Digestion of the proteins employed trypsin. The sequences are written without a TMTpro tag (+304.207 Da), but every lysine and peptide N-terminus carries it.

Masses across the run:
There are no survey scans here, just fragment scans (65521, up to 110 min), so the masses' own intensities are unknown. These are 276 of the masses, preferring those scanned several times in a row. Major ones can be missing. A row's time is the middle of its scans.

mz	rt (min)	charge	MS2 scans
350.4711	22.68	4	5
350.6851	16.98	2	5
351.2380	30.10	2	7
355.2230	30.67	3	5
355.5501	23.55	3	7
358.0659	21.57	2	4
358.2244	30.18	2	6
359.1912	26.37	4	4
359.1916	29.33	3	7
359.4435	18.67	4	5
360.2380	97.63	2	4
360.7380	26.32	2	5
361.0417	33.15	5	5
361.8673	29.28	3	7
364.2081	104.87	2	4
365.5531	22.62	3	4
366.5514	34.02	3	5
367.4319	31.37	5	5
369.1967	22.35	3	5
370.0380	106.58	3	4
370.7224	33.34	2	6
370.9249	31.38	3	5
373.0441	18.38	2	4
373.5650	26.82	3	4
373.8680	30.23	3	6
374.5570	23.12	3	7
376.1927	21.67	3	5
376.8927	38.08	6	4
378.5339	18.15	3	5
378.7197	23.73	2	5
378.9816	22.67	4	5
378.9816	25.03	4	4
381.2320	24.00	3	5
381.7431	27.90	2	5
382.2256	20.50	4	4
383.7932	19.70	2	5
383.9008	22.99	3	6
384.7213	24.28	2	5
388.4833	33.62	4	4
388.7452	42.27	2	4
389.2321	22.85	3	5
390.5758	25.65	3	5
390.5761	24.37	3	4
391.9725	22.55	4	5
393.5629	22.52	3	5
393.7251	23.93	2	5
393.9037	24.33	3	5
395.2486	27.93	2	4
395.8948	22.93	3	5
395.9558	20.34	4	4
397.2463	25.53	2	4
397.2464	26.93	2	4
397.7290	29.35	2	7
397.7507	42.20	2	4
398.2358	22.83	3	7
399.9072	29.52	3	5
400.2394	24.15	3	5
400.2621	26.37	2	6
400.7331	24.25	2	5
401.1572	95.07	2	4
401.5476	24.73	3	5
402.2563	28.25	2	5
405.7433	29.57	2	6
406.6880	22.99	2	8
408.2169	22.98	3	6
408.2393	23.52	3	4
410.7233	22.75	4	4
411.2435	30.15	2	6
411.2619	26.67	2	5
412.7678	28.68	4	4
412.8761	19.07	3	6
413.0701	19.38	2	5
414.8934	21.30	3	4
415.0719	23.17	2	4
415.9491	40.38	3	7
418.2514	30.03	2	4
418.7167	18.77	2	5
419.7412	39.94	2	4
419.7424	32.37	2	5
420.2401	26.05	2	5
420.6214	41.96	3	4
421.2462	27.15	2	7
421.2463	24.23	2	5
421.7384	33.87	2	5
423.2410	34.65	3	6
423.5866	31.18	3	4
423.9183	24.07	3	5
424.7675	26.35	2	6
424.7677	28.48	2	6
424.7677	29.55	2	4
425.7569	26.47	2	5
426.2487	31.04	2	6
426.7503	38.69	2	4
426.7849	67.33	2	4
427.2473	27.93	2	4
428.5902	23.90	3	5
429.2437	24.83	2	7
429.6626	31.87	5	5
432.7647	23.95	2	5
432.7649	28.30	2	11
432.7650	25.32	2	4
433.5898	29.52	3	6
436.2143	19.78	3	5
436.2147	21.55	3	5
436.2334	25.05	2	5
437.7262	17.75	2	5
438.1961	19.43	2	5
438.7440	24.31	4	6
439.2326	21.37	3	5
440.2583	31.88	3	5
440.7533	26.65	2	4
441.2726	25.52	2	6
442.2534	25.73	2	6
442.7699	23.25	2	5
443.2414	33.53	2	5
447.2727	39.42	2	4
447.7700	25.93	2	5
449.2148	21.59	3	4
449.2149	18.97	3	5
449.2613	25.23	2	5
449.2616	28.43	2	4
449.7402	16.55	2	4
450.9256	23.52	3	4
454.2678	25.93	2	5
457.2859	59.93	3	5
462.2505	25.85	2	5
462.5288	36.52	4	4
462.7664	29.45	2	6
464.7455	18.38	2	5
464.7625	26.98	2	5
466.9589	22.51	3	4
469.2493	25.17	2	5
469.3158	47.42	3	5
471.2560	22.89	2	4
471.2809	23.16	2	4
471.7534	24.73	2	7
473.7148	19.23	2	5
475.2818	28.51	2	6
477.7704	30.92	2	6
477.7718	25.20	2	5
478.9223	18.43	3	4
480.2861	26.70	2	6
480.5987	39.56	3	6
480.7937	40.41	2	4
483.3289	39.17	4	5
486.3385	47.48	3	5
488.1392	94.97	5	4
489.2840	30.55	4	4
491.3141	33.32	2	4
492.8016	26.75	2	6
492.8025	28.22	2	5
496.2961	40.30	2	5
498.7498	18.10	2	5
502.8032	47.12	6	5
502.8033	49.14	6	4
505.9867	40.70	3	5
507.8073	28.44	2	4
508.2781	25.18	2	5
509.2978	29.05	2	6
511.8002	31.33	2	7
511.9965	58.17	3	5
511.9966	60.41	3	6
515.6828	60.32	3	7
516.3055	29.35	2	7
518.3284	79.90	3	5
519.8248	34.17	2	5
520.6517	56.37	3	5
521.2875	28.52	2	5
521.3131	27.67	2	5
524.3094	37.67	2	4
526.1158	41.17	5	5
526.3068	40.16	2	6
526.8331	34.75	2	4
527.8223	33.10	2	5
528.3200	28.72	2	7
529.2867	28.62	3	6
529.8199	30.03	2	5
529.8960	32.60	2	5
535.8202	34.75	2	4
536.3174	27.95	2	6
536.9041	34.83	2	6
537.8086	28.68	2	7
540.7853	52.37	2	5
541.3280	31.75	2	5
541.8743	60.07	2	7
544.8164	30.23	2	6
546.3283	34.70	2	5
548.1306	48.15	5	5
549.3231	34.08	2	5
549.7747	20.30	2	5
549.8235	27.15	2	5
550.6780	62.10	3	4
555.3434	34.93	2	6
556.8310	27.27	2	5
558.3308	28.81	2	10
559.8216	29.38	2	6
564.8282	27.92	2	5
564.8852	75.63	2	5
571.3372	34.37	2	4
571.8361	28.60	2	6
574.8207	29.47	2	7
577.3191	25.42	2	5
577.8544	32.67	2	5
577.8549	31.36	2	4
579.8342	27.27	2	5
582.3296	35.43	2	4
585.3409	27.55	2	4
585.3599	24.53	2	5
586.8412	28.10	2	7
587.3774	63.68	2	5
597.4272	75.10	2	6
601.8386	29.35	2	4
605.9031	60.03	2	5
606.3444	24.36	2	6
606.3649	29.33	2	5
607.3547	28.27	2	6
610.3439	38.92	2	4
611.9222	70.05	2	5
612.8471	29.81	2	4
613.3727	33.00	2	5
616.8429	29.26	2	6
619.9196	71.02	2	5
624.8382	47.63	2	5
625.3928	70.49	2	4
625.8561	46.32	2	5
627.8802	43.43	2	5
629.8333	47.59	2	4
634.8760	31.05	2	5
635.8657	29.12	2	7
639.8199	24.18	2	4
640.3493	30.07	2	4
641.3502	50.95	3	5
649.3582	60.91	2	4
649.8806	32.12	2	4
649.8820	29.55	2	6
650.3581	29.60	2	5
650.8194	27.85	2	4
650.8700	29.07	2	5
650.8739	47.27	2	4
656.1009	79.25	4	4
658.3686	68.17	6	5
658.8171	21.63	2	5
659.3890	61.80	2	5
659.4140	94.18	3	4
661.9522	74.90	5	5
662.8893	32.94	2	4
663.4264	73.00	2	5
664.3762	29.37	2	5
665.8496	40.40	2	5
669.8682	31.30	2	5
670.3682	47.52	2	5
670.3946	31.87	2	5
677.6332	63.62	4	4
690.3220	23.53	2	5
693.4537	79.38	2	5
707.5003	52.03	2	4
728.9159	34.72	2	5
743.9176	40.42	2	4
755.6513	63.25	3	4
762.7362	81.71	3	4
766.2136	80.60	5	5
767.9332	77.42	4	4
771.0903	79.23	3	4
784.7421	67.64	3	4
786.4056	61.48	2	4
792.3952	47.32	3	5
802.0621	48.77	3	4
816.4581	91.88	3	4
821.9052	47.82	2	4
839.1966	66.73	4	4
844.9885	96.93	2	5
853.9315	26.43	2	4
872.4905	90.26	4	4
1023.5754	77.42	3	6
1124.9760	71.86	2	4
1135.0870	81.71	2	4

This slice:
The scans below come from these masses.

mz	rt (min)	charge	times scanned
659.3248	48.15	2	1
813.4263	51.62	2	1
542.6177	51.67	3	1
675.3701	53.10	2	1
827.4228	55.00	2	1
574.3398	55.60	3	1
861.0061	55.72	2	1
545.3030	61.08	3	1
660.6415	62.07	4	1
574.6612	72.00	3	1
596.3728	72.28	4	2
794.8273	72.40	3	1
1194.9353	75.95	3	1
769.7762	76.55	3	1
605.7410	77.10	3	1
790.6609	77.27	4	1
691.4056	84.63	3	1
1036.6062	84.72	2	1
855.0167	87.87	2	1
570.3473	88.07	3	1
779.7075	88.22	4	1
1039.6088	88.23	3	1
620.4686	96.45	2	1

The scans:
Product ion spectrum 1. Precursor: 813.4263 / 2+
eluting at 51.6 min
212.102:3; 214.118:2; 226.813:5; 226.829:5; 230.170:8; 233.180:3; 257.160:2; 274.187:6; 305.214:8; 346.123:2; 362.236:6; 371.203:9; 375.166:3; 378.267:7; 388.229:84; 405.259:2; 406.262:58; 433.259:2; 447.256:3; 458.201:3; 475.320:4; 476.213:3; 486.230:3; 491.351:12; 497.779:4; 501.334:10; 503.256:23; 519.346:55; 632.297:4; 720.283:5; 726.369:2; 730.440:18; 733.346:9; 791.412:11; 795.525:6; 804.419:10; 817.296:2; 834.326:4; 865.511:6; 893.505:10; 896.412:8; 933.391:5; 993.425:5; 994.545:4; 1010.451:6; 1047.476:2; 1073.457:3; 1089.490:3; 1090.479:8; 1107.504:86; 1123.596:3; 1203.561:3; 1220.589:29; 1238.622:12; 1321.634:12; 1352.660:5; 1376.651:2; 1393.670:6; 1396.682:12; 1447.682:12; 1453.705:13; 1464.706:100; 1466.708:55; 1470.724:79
Fragment ions: y2+ (274.187), y3+ (388.229), y4+ (503.256), y5+ (632.297), y6+ (733.346), y7+ (896.412), y8+ (1010.451), y9+ (1107.504), y10+ (1220.589), b1+ (406.262), b2+ (519.346), b4+ (730.440), b5+ (893.505), b6+ (994.545), b7+ (1123.596), b8+ (1238.622), b9+ (1352.660), y2-NH3+ (257.160), y3-NH3+ (371.203), y4-NH3+ (486.230), y8-NH3+ (993.425), y9-H2O+ (1089.490), y9-NH3+ (1090.479), y10-NH3+ (1203.561), b2-H2O+ (501.334), a1+ (378.267), a2+ (491.351), a5+ (865.511), p-H2O++ (804.419), int(PN) (212.102), int(NV) (214.118), int(TED) (346.123), int(PNY) (375.166), int(PNYT) (476.213), int(PNYTED) (720.283), intact tag (305.214)
Best match: TLPNYTEDNVR (confidence 99%)

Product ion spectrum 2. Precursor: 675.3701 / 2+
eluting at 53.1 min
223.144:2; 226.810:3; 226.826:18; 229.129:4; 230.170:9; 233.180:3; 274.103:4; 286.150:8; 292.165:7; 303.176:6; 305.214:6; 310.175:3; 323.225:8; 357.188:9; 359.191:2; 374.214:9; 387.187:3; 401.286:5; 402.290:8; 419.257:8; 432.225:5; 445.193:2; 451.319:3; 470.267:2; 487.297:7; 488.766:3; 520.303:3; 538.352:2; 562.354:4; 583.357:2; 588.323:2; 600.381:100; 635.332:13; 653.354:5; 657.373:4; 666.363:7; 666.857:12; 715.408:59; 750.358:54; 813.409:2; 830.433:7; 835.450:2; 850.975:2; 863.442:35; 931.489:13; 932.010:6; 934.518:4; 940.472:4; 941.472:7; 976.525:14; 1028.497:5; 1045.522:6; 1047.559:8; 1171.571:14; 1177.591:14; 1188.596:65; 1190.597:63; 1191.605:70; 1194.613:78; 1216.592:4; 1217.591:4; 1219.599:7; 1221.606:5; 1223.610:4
Fragment ions: y3+ (303.176), y4+ (374.214), y5+ (487.297), y6+ (600.381), y7+ (715.408), y8+ (830.433), y9+ (931.489), b1+ (419.257), b2+ (520.303), b3+ (635.332), b4+ (750.358), b5+ (863.442), b6+ (976.525), b7+ (1047.559), y2-NH3+ (229.129), y3-NH3+ (286.150), y4-NH3+ (357.188), y5-NH3+ (470.267), y6-NH3+ (583.357), y8-NH3+ (813.409), a5+ (835.450), p-H2O++ (666.363), p-NH3++ (666.857), int(TDDL) (445.193), intact tag (305.214)
Best match: NTDDLLAGAR (confidence 99%)

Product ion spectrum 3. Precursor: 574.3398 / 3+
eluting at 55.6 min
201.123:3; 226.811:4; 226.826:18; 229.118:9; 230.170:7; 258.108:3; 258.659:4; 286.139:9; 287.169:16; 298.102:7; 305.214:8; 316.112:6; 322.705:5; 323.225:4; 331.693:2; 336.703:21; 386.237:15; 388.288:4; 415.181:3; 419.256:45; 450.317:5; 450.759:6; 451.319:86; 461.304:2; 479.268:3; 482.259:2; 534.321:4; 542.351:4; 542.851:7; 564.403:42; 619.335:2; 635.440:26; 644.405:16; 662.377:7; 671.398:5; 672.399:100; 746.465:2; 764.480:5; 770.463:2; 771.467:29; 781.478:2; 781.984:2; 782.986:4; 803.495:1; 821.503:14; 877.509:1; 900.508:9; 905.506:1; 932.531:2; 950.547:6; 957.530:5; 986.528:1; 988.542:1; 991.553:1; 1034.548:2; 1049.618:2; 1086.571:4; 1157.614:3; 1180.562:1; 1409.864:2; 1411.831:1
Fragment ions: y1+ (451.319), y2+ (564.403), y3+ (635.440), y4+ (764.480), y5+ (821.503), y6+ (950.547), y7+ (1049.618), b1+ (419.256), b4+ (672.399), b5+ (771.467), b6+ (900.508), b7+ (957.530), b8+ (1086.571), b9+ (1157.614), y4-H2O+ (746.465), y5-H2O+ (803.495), y6-H2O+ (932.531), a4+ (644.405), int(VE-CO) (201.123), int(VE) (229.118), int(GEA) (258.108), int(VEG) (286.139), int(EGE-H2O) (298.102), int(EGE) (316.112), int(VEGE) (415.181), int(PGVVE) (482.259), intact tag (305.214)
Best match: NPGVVEGEAIK (confidence 99%)

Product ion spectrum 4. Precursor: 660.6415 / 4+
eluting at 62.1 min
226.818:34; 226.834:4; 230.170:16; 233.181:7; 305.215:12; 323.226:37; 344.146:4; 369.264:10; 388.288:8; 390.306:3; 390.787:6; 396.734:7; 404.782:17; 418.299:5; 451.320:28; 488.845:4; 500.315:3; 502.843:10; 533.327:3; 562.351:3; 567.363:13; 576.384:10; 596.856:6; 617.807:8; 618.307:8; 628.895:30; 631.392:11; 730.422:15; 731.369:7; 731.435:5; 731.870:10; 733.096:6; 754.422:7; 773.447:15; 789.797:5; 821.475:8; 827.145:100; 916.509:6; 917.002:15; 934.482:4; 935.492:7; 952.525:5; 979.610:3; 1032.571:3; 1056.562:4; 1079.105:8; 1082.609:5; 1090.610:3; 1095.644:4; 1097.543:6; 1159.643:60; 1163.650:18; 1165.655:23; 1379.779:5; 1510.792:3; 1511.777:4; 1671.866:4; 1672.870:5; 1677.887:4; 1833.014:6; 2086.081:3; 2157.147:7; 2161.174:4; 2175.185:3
Fragment ions: nothing assigned
Best match: no confident match

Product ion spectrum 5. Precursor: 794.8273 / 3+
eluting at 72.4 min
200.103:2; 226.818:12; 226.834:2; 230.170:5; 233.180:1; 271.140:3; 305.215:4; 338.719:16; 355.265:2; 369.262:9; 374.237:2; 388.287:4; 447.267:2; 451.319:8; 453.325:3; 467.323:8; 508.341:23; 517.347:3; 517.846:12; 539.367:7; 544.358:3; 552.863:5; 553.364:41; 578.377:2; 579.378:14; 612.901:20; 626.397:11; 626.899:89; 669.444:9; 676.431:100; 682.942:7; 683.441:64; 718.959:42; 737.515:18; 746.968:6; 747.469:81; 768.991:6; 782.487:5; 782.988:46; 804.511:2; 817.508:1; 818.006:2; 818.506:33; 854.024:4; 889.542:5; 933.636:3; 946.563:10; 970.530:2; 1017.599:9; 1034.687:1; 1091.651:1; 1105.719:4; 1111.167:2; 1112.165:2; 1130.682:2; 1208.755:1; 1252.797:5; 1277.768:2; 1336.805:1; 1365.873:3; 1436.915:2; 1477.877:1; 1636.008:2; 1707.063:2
Fragment ions: y1+ (451.319), y2+ (508.341), y3+ (579.378), y4+ (676.431), y4++ (338.719), y5+ (747.469), y5++ (374.237), y6+ (818.506), y7+ (889.542), y8+ (946.563), y9+ (1017.599), y10+ (1130.682), b1+ (737.515), b1++ (369.262), b3+ (933.636), b3++ (467.323), b4+ (1034.687), b4++ (517.846), b5+ (1105.719), b5++ (553.364), b6+ (1252.797), b6++ (626.899), b7+ (1365.873), b7++ (683.441), b8+ (1436.915), b8++ (718.959), b10++ (782.988), b11+ (1636.008), b12++ (854.024), b5-H2O++ (544.358), int(AGA) (200.103), int(AGAA) (271.140), intact tag (305.215)
Best match: KPVTAFIAGAAAPAGK (confidence 99%)

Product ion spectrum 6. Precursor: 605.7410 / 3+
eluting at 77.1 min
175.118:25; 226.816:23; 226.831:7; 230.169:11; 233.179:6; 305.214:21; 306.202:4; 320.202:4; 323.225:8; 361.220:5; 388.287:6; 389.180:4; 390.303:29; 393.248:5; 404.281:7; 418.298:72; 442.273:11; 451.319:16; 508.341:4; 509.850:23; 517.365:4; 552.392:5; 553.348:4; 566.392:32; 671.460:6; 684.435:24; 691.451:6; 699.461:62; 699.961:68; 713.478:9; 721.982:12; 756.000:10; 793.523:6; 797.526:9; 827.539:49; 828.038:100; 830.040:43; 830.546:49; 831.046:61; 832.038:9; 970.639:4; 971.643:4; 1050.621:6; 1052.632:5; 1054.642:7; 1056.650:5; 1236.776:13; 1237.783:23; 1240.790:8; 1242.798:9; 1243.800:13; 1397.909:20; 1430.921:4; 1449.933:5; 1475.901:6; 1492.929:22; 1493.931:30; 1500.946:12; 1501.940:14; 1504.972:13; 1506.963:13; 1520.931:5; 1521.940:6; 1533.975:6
Fragment ions: y1+ (175.118), y6+ (684.435), y7+ (797.526), y10+ (1397.909), y10++ (699.461), b1+ (418.298), b4++ (509.850), b5++ (566.392), b7++ (671.460), b8++ (721.982), b8-NH3++ (713.478), a1+ (390.303), intact tag (305.214), y10++ isotope (699.961)
Best match: LPAKLPITVVR (confidence 99%)

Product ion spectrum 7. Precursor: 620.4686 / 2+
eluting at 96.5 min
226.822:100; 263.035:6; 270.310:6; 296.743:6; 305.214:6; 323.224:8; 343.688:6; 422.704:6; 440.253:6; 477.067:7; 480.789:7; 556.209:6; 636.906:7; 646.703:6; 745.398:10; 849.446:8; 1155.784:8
Fragment ions: nothing assigned
Best match: none found

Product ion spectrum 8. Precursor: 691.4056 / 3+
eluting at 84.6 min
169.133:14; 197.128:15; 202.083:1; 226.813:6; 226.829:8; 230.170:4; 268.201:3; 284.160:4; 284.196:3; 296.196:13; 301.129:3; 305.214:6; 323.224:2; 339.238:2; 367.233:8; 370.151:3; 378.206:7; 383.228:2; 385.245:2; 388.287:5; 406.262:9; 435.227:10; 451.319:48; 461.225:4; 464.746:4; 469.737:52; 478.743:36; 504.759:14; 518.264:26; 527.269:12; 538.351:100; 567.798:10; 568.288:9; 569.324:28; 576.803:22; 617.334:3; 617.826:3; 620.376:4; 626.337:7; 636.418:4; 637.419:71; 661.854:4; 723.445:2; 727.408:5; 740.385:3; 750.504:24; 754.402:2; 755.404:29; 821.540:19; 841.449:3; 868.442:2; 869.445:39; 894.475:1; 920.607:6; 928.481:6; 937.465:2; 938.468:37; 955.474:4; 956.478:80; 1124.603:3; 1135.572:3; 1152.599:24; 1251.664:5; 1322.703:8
Fragment ions: y1+ (451.319), y2+ (538.351), y3+ (637.419), y4+ (750.504), y5+ (821.540), y6+ (920.607), b1+ (406.262), b2+ (569.324), b3+ (755.404), b4+ (869.445), b5+ (956.478), b7+ (1152.599), b8+ (1251.664), b9+ (1322.703), b5-H2O+ (938.468), b7-NH3+ (1135.572), a3+ (727.408), a4+ (841.449), a5+ (928.481), a7+ (1124.603), int(PV-CO) (169.133), int(PV) (197.128), int(NS) (202.083), int(SPV) (284.160), int(VAI) (284.196), int(PVV) (296.196), int(WN) (301.129), int(PVVA) (367.233), int(SPVV) (383.228), intact tag (305.214)
Best match: TYWNSPVVAIVSK (confidence 99%)

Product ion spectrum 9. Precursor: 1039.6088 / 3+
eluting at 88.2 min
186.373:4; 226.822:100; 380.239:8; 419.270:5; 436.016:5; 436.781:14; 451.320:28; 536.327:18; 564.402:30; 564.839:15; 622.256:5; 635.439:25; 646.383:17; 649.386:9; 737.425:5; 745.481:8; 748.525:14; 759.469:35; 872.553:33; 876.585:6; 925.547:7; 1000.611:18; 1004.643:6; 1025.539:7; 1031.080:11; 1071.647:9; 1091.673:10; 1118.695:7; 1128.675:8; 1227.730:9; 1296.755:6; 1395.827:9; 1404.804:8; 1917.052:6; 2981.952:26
Fragment ions: y1+ (451.320), y2+ (564.402), y3+ (635.439), y4+ (748.525), y5+ (876.585), y6+ (1004.643), y7+ (1091.673), y10+ (1404.804), b3+ (646.383), b4+ (759.469), b5+ (872.553), b6+ (1000.611), b7+ (1071.647), b8+ (1128.675), b9+ (1227.730), b10-H2O+ (1296.755), b11-H2O+ (1395.827)
Best match: NNILLQAGVSVLGQANQSQQLALK with an M+1 precursor (confidence 99%)

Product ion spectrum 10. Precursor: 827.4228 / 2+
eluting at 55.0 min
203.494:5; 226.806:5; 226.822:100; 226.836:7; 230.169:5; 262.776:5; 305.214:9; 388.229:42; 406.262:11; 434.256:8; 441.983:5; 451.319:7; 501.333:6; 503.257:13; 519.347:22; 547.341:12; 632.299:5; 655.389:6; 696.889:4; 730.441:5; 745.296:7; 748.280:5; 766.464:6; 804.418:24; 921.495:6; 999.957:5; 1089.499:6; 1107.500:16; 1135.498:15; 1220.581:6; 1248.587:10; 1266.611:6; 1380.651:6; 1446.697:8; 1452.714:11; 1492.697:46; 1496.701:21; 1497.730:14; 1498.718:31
Fragment ions: nothing assigned
Best match: unidentified

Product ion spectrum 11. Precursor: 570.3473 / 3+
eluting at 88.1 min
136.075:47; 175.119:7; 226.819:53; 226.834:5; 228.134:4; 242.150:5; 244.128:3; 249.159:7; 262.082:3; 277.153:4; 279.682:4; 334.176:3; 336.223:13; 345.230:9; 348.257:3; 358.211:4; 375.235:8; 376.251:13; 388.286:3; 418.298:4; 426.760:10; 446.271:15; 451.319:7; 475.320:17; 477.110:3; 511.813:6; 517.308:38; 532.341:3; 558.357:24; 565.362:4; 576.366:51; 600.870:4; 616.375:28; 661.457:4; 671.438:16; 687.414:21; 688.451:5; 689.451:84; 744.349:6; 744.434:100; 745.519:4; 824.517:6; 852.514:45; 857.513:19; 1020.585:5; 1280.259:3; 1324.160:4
Fragment ions: y1+ (175.119), y3+ (375.235), y4+ (446.271), y5+ (517.308), y6+ (616.375), y7+ (687.414), y8+ (744.434), y9+ (857.513), y10+ (1020.585), b1+ (376.251), b2+ (475.320), b3+ (576.366), b4+ (689.451), b5+ (852.514), y3-NH3+ (358.211), b3-H2O+ (558.357), b4-H2O+ (671.438), a1+ (348.257), a4+ (661.457), a5+ (824.517), int(GAV) (228.134), int(LGA) (242.150), int(AAT) (244.128), int(LY-CO) (249.159), int(LY) (277.153), int(YLG) (334.176), immonium Y (136.075)
Best match: AVTLYLGAVAATVR (confidence 99%)

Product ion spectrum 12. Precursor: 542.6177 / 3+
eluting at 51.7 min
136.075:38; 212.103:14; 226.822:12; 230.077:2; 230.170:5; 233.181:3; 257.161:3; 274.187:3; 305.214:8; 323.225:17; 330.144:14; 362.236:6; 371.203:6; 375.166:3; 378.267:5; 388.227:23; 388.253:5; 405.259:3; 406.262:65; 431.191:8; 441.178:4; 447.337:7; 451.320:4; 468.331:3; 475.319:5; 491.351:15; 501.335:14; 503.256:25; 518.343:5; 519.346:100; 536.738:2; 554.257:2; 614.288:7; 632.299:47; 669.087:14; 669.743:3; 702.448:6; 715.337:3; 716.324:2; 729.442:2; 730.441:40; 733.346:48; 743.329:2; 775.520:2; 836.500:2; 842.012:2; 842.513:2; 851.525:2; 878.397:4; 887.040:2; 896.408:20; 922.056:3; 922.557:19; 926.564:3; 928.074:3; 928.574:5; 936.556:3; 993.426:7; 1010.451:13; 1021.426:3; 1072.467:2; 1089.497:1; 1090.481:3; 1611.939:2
Same neutral mass as scan 1, in a different charge state and at about the same time. Shared peaks include that scan's b4+, y2+, y3+, y4+, y5+, y6+, y7+ and y8+.
Fragment ions: y2+ (274.187), y3+ (388.227), y4+ (503.256), y5+ (632.299), y6+ (733.346), y7+ (896.408), y8+ (1010.451), y9++ (554.257), b1+ (406.262), b2+ (519.346), b4+ (730.441), y2-NH3+ (257.161), y3-NH3+ (371.203), y5-H2O+ (614.288), y6-H2O+ (715.337), y6-NH3+ (716.324), y7-H2O+ (878.397), y8-NH3+ (993.426), y9-H2O+ (1089.497), y9-NH3+ (1090.481), b2-H2O+ (501.335), a1+ (378.267), a2+ (491.351), a4+ (702.448), int(PN) (212.103), int(DN) (230.077), int(PNY) (375.166), immonium Y (136.075), intact tag (305.214)
Best match: TLPNYTEDNVR (confidence 99%)

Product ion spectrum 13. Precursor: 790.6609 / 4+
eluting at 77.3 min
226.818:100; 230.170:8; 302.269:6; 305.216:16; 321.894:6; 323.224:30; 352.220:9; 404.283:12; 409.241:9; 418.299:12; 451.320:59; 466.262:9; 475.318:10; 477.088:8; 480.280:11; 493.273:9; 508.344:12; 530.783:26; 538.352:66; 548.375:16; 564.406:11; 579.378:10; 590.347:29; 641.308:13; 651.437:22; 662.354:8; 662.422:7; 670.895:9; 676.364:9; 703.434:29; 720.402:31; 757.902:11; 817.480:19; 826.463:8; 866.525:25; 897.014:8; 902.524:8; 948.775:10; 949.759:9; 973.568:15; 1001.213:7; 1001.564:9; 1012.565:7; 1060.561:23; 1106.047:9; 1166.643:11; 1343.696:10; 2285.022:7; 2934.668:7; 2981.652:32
Fragment ions: y1+ (451.320), y2+ (538.352), y3+ (651.437), y5+ (866.525), b1+ (404.283), b2+ (475.318), b3+ (590.347), b4+ (703.434), b5+ (817.480), b7+ (1060.561), intact tag (305.216)
Best match: VADLNNEISMASEEQSTGISQISK (confidence 90%)

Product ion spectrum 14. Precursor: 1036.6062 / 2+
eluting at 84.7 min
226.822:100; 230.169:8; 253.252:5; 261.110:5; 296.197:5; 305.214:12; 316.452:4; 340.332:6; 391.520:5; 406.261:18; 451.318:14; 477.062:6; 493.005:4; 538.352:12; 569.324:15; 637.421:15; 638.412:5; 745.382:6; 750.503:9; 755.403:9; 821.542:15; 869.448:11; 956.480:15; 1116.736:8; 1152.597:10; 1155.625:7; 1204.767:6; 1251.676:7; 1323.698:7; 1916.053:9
Same neutral mass as scan 8, in a different charge state and at about the same time. Recurring here: that scan's b5+, b7+, b8+, y1+, y2+, y3+, y4+ and y5+.
Fragment ions: y1+ (451.318), y2+ (538.352), y3+ (637.421), y4+ (750.503), y5+ (821.542), y8+ (1116.736), b1+ (406.261), b2+ (569.324), b3+ (755.403), b4+ (869.448), b5+ (956.480), b7+ (1152.597), b8+ (1251.676), int(PVV) (296.197), intact tag (305.214)
Best match: TYWNSPVVAIVSK (confidence 99%)

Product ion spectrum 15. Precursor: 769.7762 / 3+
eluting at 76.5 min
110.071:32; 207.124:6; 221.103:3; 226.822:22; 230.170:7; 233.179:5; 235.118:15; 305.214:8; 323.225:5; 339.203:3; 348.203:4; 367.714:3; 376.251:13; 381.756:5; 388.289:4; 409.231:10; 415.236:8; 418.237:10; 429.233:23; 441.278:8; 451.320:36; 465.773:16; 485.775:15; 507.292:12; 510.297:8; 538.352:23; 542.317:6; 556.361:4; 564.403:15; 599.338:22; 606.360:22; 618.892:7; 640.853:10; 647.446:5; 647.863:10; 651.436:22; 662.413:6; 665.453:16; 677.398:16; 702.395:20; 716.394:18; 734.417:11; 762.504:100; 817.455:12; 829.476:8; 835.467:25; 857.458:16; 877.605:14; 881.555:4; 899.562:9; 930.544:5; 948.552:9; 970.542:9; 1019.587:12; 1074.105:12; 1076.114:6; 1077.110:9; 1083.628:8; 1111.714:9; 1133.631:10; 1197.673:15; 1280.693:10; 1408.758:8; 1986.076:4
Fragment ions: y1+ (451.320), y2+ (564.403), y3+ (665.453), y4+ (762.504), y4++ (381.756), y5+ (899.562), b1+ (376.251), b2+ (507.292), b3+ (606.360), b4+ (677.398), b5+ (734.417), b6+ (835.467), b7+ (948.552), b8+ (1019.587), b9+ (1133.631), b10+ (1280.693), b11+ (1408.758), y3-H2O+ (647.446), y5-H2O+ (881.555), y5-H2O++ (441.278), b6-H2O+ (817.455), b7-H2O+ (930.544), int(HP-CO) (207.124), int(HP) (235.118), immonium H (110.071), intact tag (305.214)
Best match: AMVAGTLANFQHPTLK (confidence 99%)
Probable co-eluting peptide: WQTHLINPHIILSK (3+), giving y2+ (538.352), y3+ (651.436), b4+ (857.458), y5+ (877.605), b5+ (970.542), b6+ (1083.628), y7+ (1111.714), b7+ (1197.673)

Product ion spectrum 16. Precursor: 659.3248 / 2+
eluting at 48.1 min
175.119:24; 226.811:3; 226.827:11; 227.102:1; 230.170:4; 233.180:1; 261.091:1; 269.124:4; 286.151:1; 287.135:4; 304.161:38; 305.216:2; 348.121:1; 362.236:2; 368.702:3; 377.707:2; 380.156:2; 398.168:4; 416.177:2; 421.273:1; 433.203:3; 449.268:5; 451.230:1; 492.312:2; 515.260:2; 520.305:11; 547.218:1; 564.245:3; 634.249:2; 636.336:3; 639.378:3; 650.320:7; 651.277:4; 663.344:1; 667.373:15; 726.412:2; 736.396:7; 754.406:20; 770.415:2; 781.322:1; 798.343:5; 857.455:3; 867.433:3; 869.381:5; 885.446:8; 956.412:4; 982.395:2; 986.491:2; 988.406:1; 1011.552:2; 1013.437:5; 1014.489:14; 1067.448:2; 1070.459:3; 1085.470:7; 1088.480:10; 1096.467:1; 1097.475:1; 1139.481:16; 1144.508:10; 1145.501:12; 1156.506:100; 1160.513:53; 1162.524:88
Fragment ions: y1+ (175.119), y2+ (304.161), y3+ (433.203), y4+ (564.245), y5+ (651.277), y6+ (798.343), y7+ (869.381), y8+ (956.412), b1+ (362.236), b2+ (449.268), b3+ (520.305), b4+ (667.373), b5+ (754.406), b6+ (885.446), b7+ (1014.489), y2-H2O+ (286.151), y2-NH3+ (287.135), y3-NH3+ (416.177), y4-NH3+ (547.218), y5-NH3+ (634.249), y6-NH3+ (781.322), b5-H2O+ (736.396), b6-H2O+ (867.433), a2+ (421.273), a3+ (492.312), a4+ (639.378), a5+ (726.412), a6+ (857.455), a7+ (986.491), p-H2O++ (650.320), int(SME) (348.121), intact tag (305.216)
Best match: GSAFSMEER (confidence 99%)

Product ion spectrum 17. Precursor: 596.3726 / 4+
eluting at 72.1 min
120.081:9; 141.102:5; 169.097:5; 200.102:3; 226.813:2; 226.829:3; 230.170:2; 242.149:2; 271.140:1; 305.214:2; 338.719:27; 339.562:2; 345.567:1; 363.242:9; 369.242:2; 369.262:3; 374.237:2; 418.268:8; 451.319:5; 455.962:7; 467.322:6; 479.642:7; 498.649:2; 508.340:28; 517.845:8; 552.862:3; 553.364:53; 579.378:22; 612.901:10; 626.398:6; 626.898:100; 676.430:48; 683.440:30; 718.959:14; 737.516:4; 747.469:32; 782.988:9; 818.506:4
The same neutral mass as scan 5, at another charge and at about the same time. Shared peaks include that scan's y1+, y2+, y3+, y4+, y4++, y5+, y5++ and y6+.
Fragment ions: y1+ (451.319), y2+ (508.340), y3+ (579.378), y4+ (676.430), y4++ (338.719), y5+ (747.469), y5++ (374.237), y6+ (818.506), b1+ (737.516), b1++ (369.262), b3++ (467.322), b4++ (517.845), b5++ (553.364), b6++ (626.898), b7++ (683.440), b8++ (718.959), b10++ (782.988), int(AP-CO) (141.102), int(AP) (169.097), int(AGA) (200.102), int(IAG) (242.149), int(AGAA) (271.140), immonium F (120.081), intact tag (305.214)
Best match: KPVTAFIAGAAAPAGK (confidence 99%)

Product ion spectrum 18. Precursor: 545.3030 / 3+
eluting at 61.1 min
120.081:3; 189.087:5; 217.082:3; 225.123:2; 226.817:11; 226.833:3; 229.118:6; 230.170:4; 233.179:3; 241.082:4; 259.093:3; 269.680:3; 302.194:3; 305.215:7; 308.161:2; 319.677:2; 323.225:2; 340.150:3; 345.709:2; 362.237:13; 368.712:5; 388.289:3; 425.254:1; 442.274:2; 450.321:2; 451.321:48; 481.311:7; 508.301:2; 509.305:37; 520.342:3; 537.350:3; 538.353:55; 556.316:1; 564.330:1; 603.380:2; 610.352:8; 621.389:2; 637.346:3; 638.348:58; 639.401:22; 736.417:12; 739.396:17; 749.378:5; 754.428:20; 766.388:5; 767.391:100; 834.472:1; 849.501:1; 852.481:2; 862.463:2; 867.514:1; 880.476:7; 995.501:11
Fragment ions: y1+ (451.321), y2+ (538.353), y2++ (269.680), y3+ (639.401), y4+ (754.428), y5+ (867.514), b1+ (362.237), b2+ (509.305), b3+ (638.348), b4+ (767.391), b5+ (880.476), b6+ (995.501), y2-H2O+ (520.342), y3-H2O+ (621.389), y4-H2O+ (736.417), y4-H2O++ (368.712), y5-H2O+ (849.501), y5-H2O++ (425.254), b4-H2O+ (749.378), b5-H2O+ (862.463), a2+ (481.311), a3+ (610.352), a4+ (739.396), a5+ (852.481), int(TS) (189.087), int(DT) (217.082), int(LD) (229.118), int(EE-H2O) (241.082), int(EE) (259.093), immonium F (120.081), intact tag (305.215)
Best match: GFEELDTSK (confidence 99%)

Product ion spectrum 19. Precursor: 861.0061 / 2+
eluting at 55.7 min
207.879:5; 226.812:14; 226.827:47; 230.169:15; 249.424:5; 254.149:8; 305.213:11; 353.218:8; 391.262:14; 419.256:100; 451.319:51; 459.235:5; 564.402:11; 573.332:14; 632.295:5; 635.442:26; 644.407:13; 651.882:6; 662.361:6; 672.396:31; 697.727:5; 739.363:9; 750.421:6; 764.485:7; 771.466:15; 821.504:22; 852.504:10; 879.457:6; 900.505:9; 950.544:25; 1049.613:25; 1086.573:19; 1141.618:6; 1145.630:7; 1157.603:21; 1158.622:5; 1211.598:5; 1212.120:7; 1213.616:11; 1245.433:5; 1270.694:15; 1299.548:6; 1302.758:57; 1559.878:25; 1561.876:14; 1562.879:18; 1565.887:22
Same neutral mass as scan 3, in a different charge state and at about the same time. Recurring here: that scan's b9+, y1+, y2+, y3+, y4+, y5+, y6+ and y7+.
Fragment ions: y1+ (451.319), y2+ (564.402), y3+ (635.442), y4+ (764.485), y5+ (821.504), y6+ (950.544), y7+ (1049.613), y10+ (1302.758), y10++ (651.882), b1+ (419.256), b3+ (573.332), b4+ (672.396), b5+ (771.466), b6+ (900.505), b8+ (1086.573), b9+ (1157.603), b10+ (1270.694), a1+ (391.262), a4+ (644.407), int(PGV) (254.149), int(PGVV) (353.218), intact tag (305.213)
Best match: NPGVVEGEAIK (confidence 99%)

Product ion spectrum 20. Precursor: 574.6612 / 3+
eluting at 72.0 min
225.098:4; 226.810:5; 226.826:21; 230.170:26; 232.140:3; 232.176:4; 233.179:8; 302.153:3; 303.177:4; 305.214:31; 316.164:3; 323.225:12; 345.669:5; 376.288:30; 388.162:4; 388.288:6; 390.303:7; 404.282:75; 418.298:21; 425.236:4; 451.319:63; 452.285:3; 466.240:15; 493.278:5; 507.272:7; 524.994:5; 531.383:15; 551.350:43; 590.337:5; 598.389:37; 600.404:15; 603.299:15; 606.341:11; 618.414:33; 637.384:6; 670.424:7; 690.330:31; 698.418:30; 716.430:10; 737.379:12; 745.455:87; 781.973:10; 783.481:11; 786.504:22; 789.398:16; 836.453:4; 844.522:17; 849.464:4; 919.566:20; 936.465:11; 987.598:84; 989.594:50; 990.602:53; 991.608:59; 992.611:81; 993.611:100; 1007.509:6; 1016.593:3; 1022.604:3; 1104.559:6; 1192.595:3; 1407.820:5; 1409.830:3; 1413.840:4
Fragment ions: y2+ (232.140), y3+ (303.177), y4+ (466.240), y5+ (603.299), y5++ (302.153), y6+ (690.330), y6++ (345.669), y7+ (789.398), y8+ (936.465), y9+ (1007.509), y10+ (1104.559), b1+ (418.298), b2+ (531.383), b3+ (618.414), b5+ (786.504), b3-H2O+ (600.404), a1+ (390.303), intact tag (305.214)
Best match: ILSPAFVSHYAGR (confidence 99%)

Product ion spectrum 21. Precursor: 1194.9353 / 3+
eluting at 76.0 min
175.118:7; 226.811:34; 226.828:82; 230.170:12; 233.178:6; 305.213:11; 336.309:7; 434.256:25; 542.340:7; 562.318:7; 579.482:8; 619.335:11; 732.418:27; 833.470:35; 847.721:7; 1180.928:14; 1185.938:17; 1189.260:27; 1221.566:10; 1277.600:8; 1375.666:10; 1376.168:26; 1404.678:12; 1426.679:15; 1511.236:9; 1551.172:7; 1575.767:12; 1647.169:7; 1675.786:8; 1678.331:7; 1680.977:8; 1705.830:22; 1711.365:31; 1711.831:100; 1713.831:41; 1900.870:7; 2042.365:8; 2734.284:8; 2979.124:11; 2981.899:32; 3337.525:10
Fragment ions: nothing assigned
Best match: unassigned

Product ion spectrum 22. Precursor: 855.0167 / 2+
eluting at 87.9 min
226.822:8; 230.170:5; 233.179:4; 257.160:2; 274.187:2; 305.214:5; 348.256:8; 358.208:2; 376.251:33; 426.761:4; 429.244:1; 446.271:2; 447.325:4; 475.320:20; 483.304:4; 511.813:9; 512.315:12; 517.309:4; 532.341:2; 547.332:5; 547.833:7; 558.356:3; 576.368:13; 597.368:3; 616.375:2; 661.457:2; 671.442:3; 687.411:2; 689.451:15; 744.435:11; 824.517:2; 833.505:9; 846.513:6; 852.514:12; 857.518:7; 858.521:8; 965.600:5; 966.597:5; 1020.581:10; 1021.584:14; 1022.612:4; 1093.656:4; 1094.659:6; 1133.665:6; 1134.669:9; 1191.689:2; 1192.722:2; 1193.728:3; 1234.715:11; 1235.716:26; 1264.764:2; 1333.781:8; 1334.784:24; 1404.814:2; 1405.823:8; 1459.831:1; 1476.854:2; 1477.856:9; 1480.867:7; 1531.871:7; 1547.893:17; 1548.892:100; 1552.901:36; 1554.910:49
The same neutral mass as scan 11, in a different charge state and at about the same time. The peaks in common include that scan's b5+, y4+, y5+, y6+, y7+, y8+, y9+ and y10+.
Fragment ions: y2+ (274.187), y4+ (446.271), y5+ (517.309), y6+ (616.375), y7+ (687.411), y8+ (744.435), y9+ (857.518), y10+ (1020.581), y11+ (1133.665), y12+ (1234.715), y13+ (1333.781), b1+ (376.251), b2+ (475.320), b3+ (576.368), b4+ (689.451), b5+ (852.514), b6+ (965.600), b7+ (1022.612), b8+ (1093.656), b9+ (1192.722), y2-NH3+ (257.160), y3-NH3+ (358.208), y4-NH3+ (429.244), b3-H2O+ (558.356), b4-H2O+ (671.442), a1+ (348.256), a2+ (447.325), a4+ (661.457), a5+ (824.517), intact tag (305.214), b6+ isotope (966.597)
Best match: AVTLYLGAVAATVR (confidence 99%)

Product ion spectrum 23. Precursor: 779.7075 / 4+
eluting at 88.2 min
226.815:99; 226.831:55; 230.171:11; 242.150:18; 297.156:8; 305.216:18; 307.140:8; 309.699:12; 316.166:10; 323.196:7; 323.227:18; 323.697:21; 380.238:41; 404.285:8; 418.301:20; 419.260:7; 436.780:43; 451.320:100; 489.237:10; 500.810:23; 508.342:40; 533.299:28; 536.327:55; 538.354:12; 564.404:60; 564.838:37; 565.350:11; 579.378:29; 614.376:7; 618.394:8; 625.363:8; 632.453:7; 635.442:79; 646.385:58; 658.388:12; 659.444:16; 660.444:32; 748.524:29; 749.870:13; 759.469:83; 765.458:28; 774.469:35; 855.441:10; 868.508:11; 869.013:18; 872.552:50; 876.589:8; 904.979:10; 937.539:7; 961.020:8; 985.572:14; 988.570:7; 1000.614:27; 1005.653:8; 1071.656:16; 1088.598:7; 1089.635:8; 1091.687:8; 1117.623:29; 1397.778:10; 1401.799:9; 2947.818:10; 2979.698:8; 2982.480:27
Fragment ions: y1+ (451.320), y2+ (564.404), y3+ (635.442), y4+ (748.524), y5+ (876.589), y7+ (1091.687), b1+ (419.260), b2+ (533.299), b3+ (646.385), b4+ (759.469), b5+ (872.552), b6+ (1000.614), b7+ (1071.656), y9-H2O++ (658.388), y16-H2O++ (985.572), a3+ (618.394), intact tag (305.216)
Best match: NNILLQAGVSVLGQANQSQQLALK (confidence 99%)

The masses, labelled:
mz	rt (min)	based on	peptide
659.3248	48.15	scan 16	GSAFSMEER
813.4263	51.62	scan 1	TLPNYTEDNVR
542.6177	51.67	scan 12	TLPNYTEDNVR
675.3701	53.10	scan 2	NTDDLLAGAR
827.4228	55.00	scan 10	unlabelled
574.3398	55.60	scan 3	NPGVVEGEAIK
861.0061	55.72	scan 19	NPGVVEGEAIK
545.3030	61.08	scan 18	GFEELDTSK
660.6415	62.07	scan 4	unlabelled
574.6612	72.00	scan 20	ILSPAFVSHYAGR
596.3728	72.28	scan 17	KPVTAFIAGAAAPAGK
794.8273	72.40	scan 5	KPVTAFIAGAAAPAGK
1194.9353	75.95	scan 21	unlabelled
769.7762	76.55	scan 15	AMVAGTLANFQHPTLK
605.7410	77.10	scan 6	LPAKLPITVVR
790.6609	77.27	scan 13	VADLNNEISMASEEQSTGISQISK
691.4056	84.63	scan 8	TYWNSPVVAIVSK
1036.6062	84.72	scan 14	TYWNSPVVAIVSK
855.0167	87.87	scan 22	AVTLYLGAVAATVR
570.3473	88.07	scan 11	AVTLYLGAVAATVR
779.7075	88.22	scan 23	NNILLQAGVSVLGQANQSQQLALK
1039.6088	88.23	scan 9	NNILLQAGVSVLGQANQSQQLALK with an M+1 precursor
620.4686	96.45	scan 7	unlabelled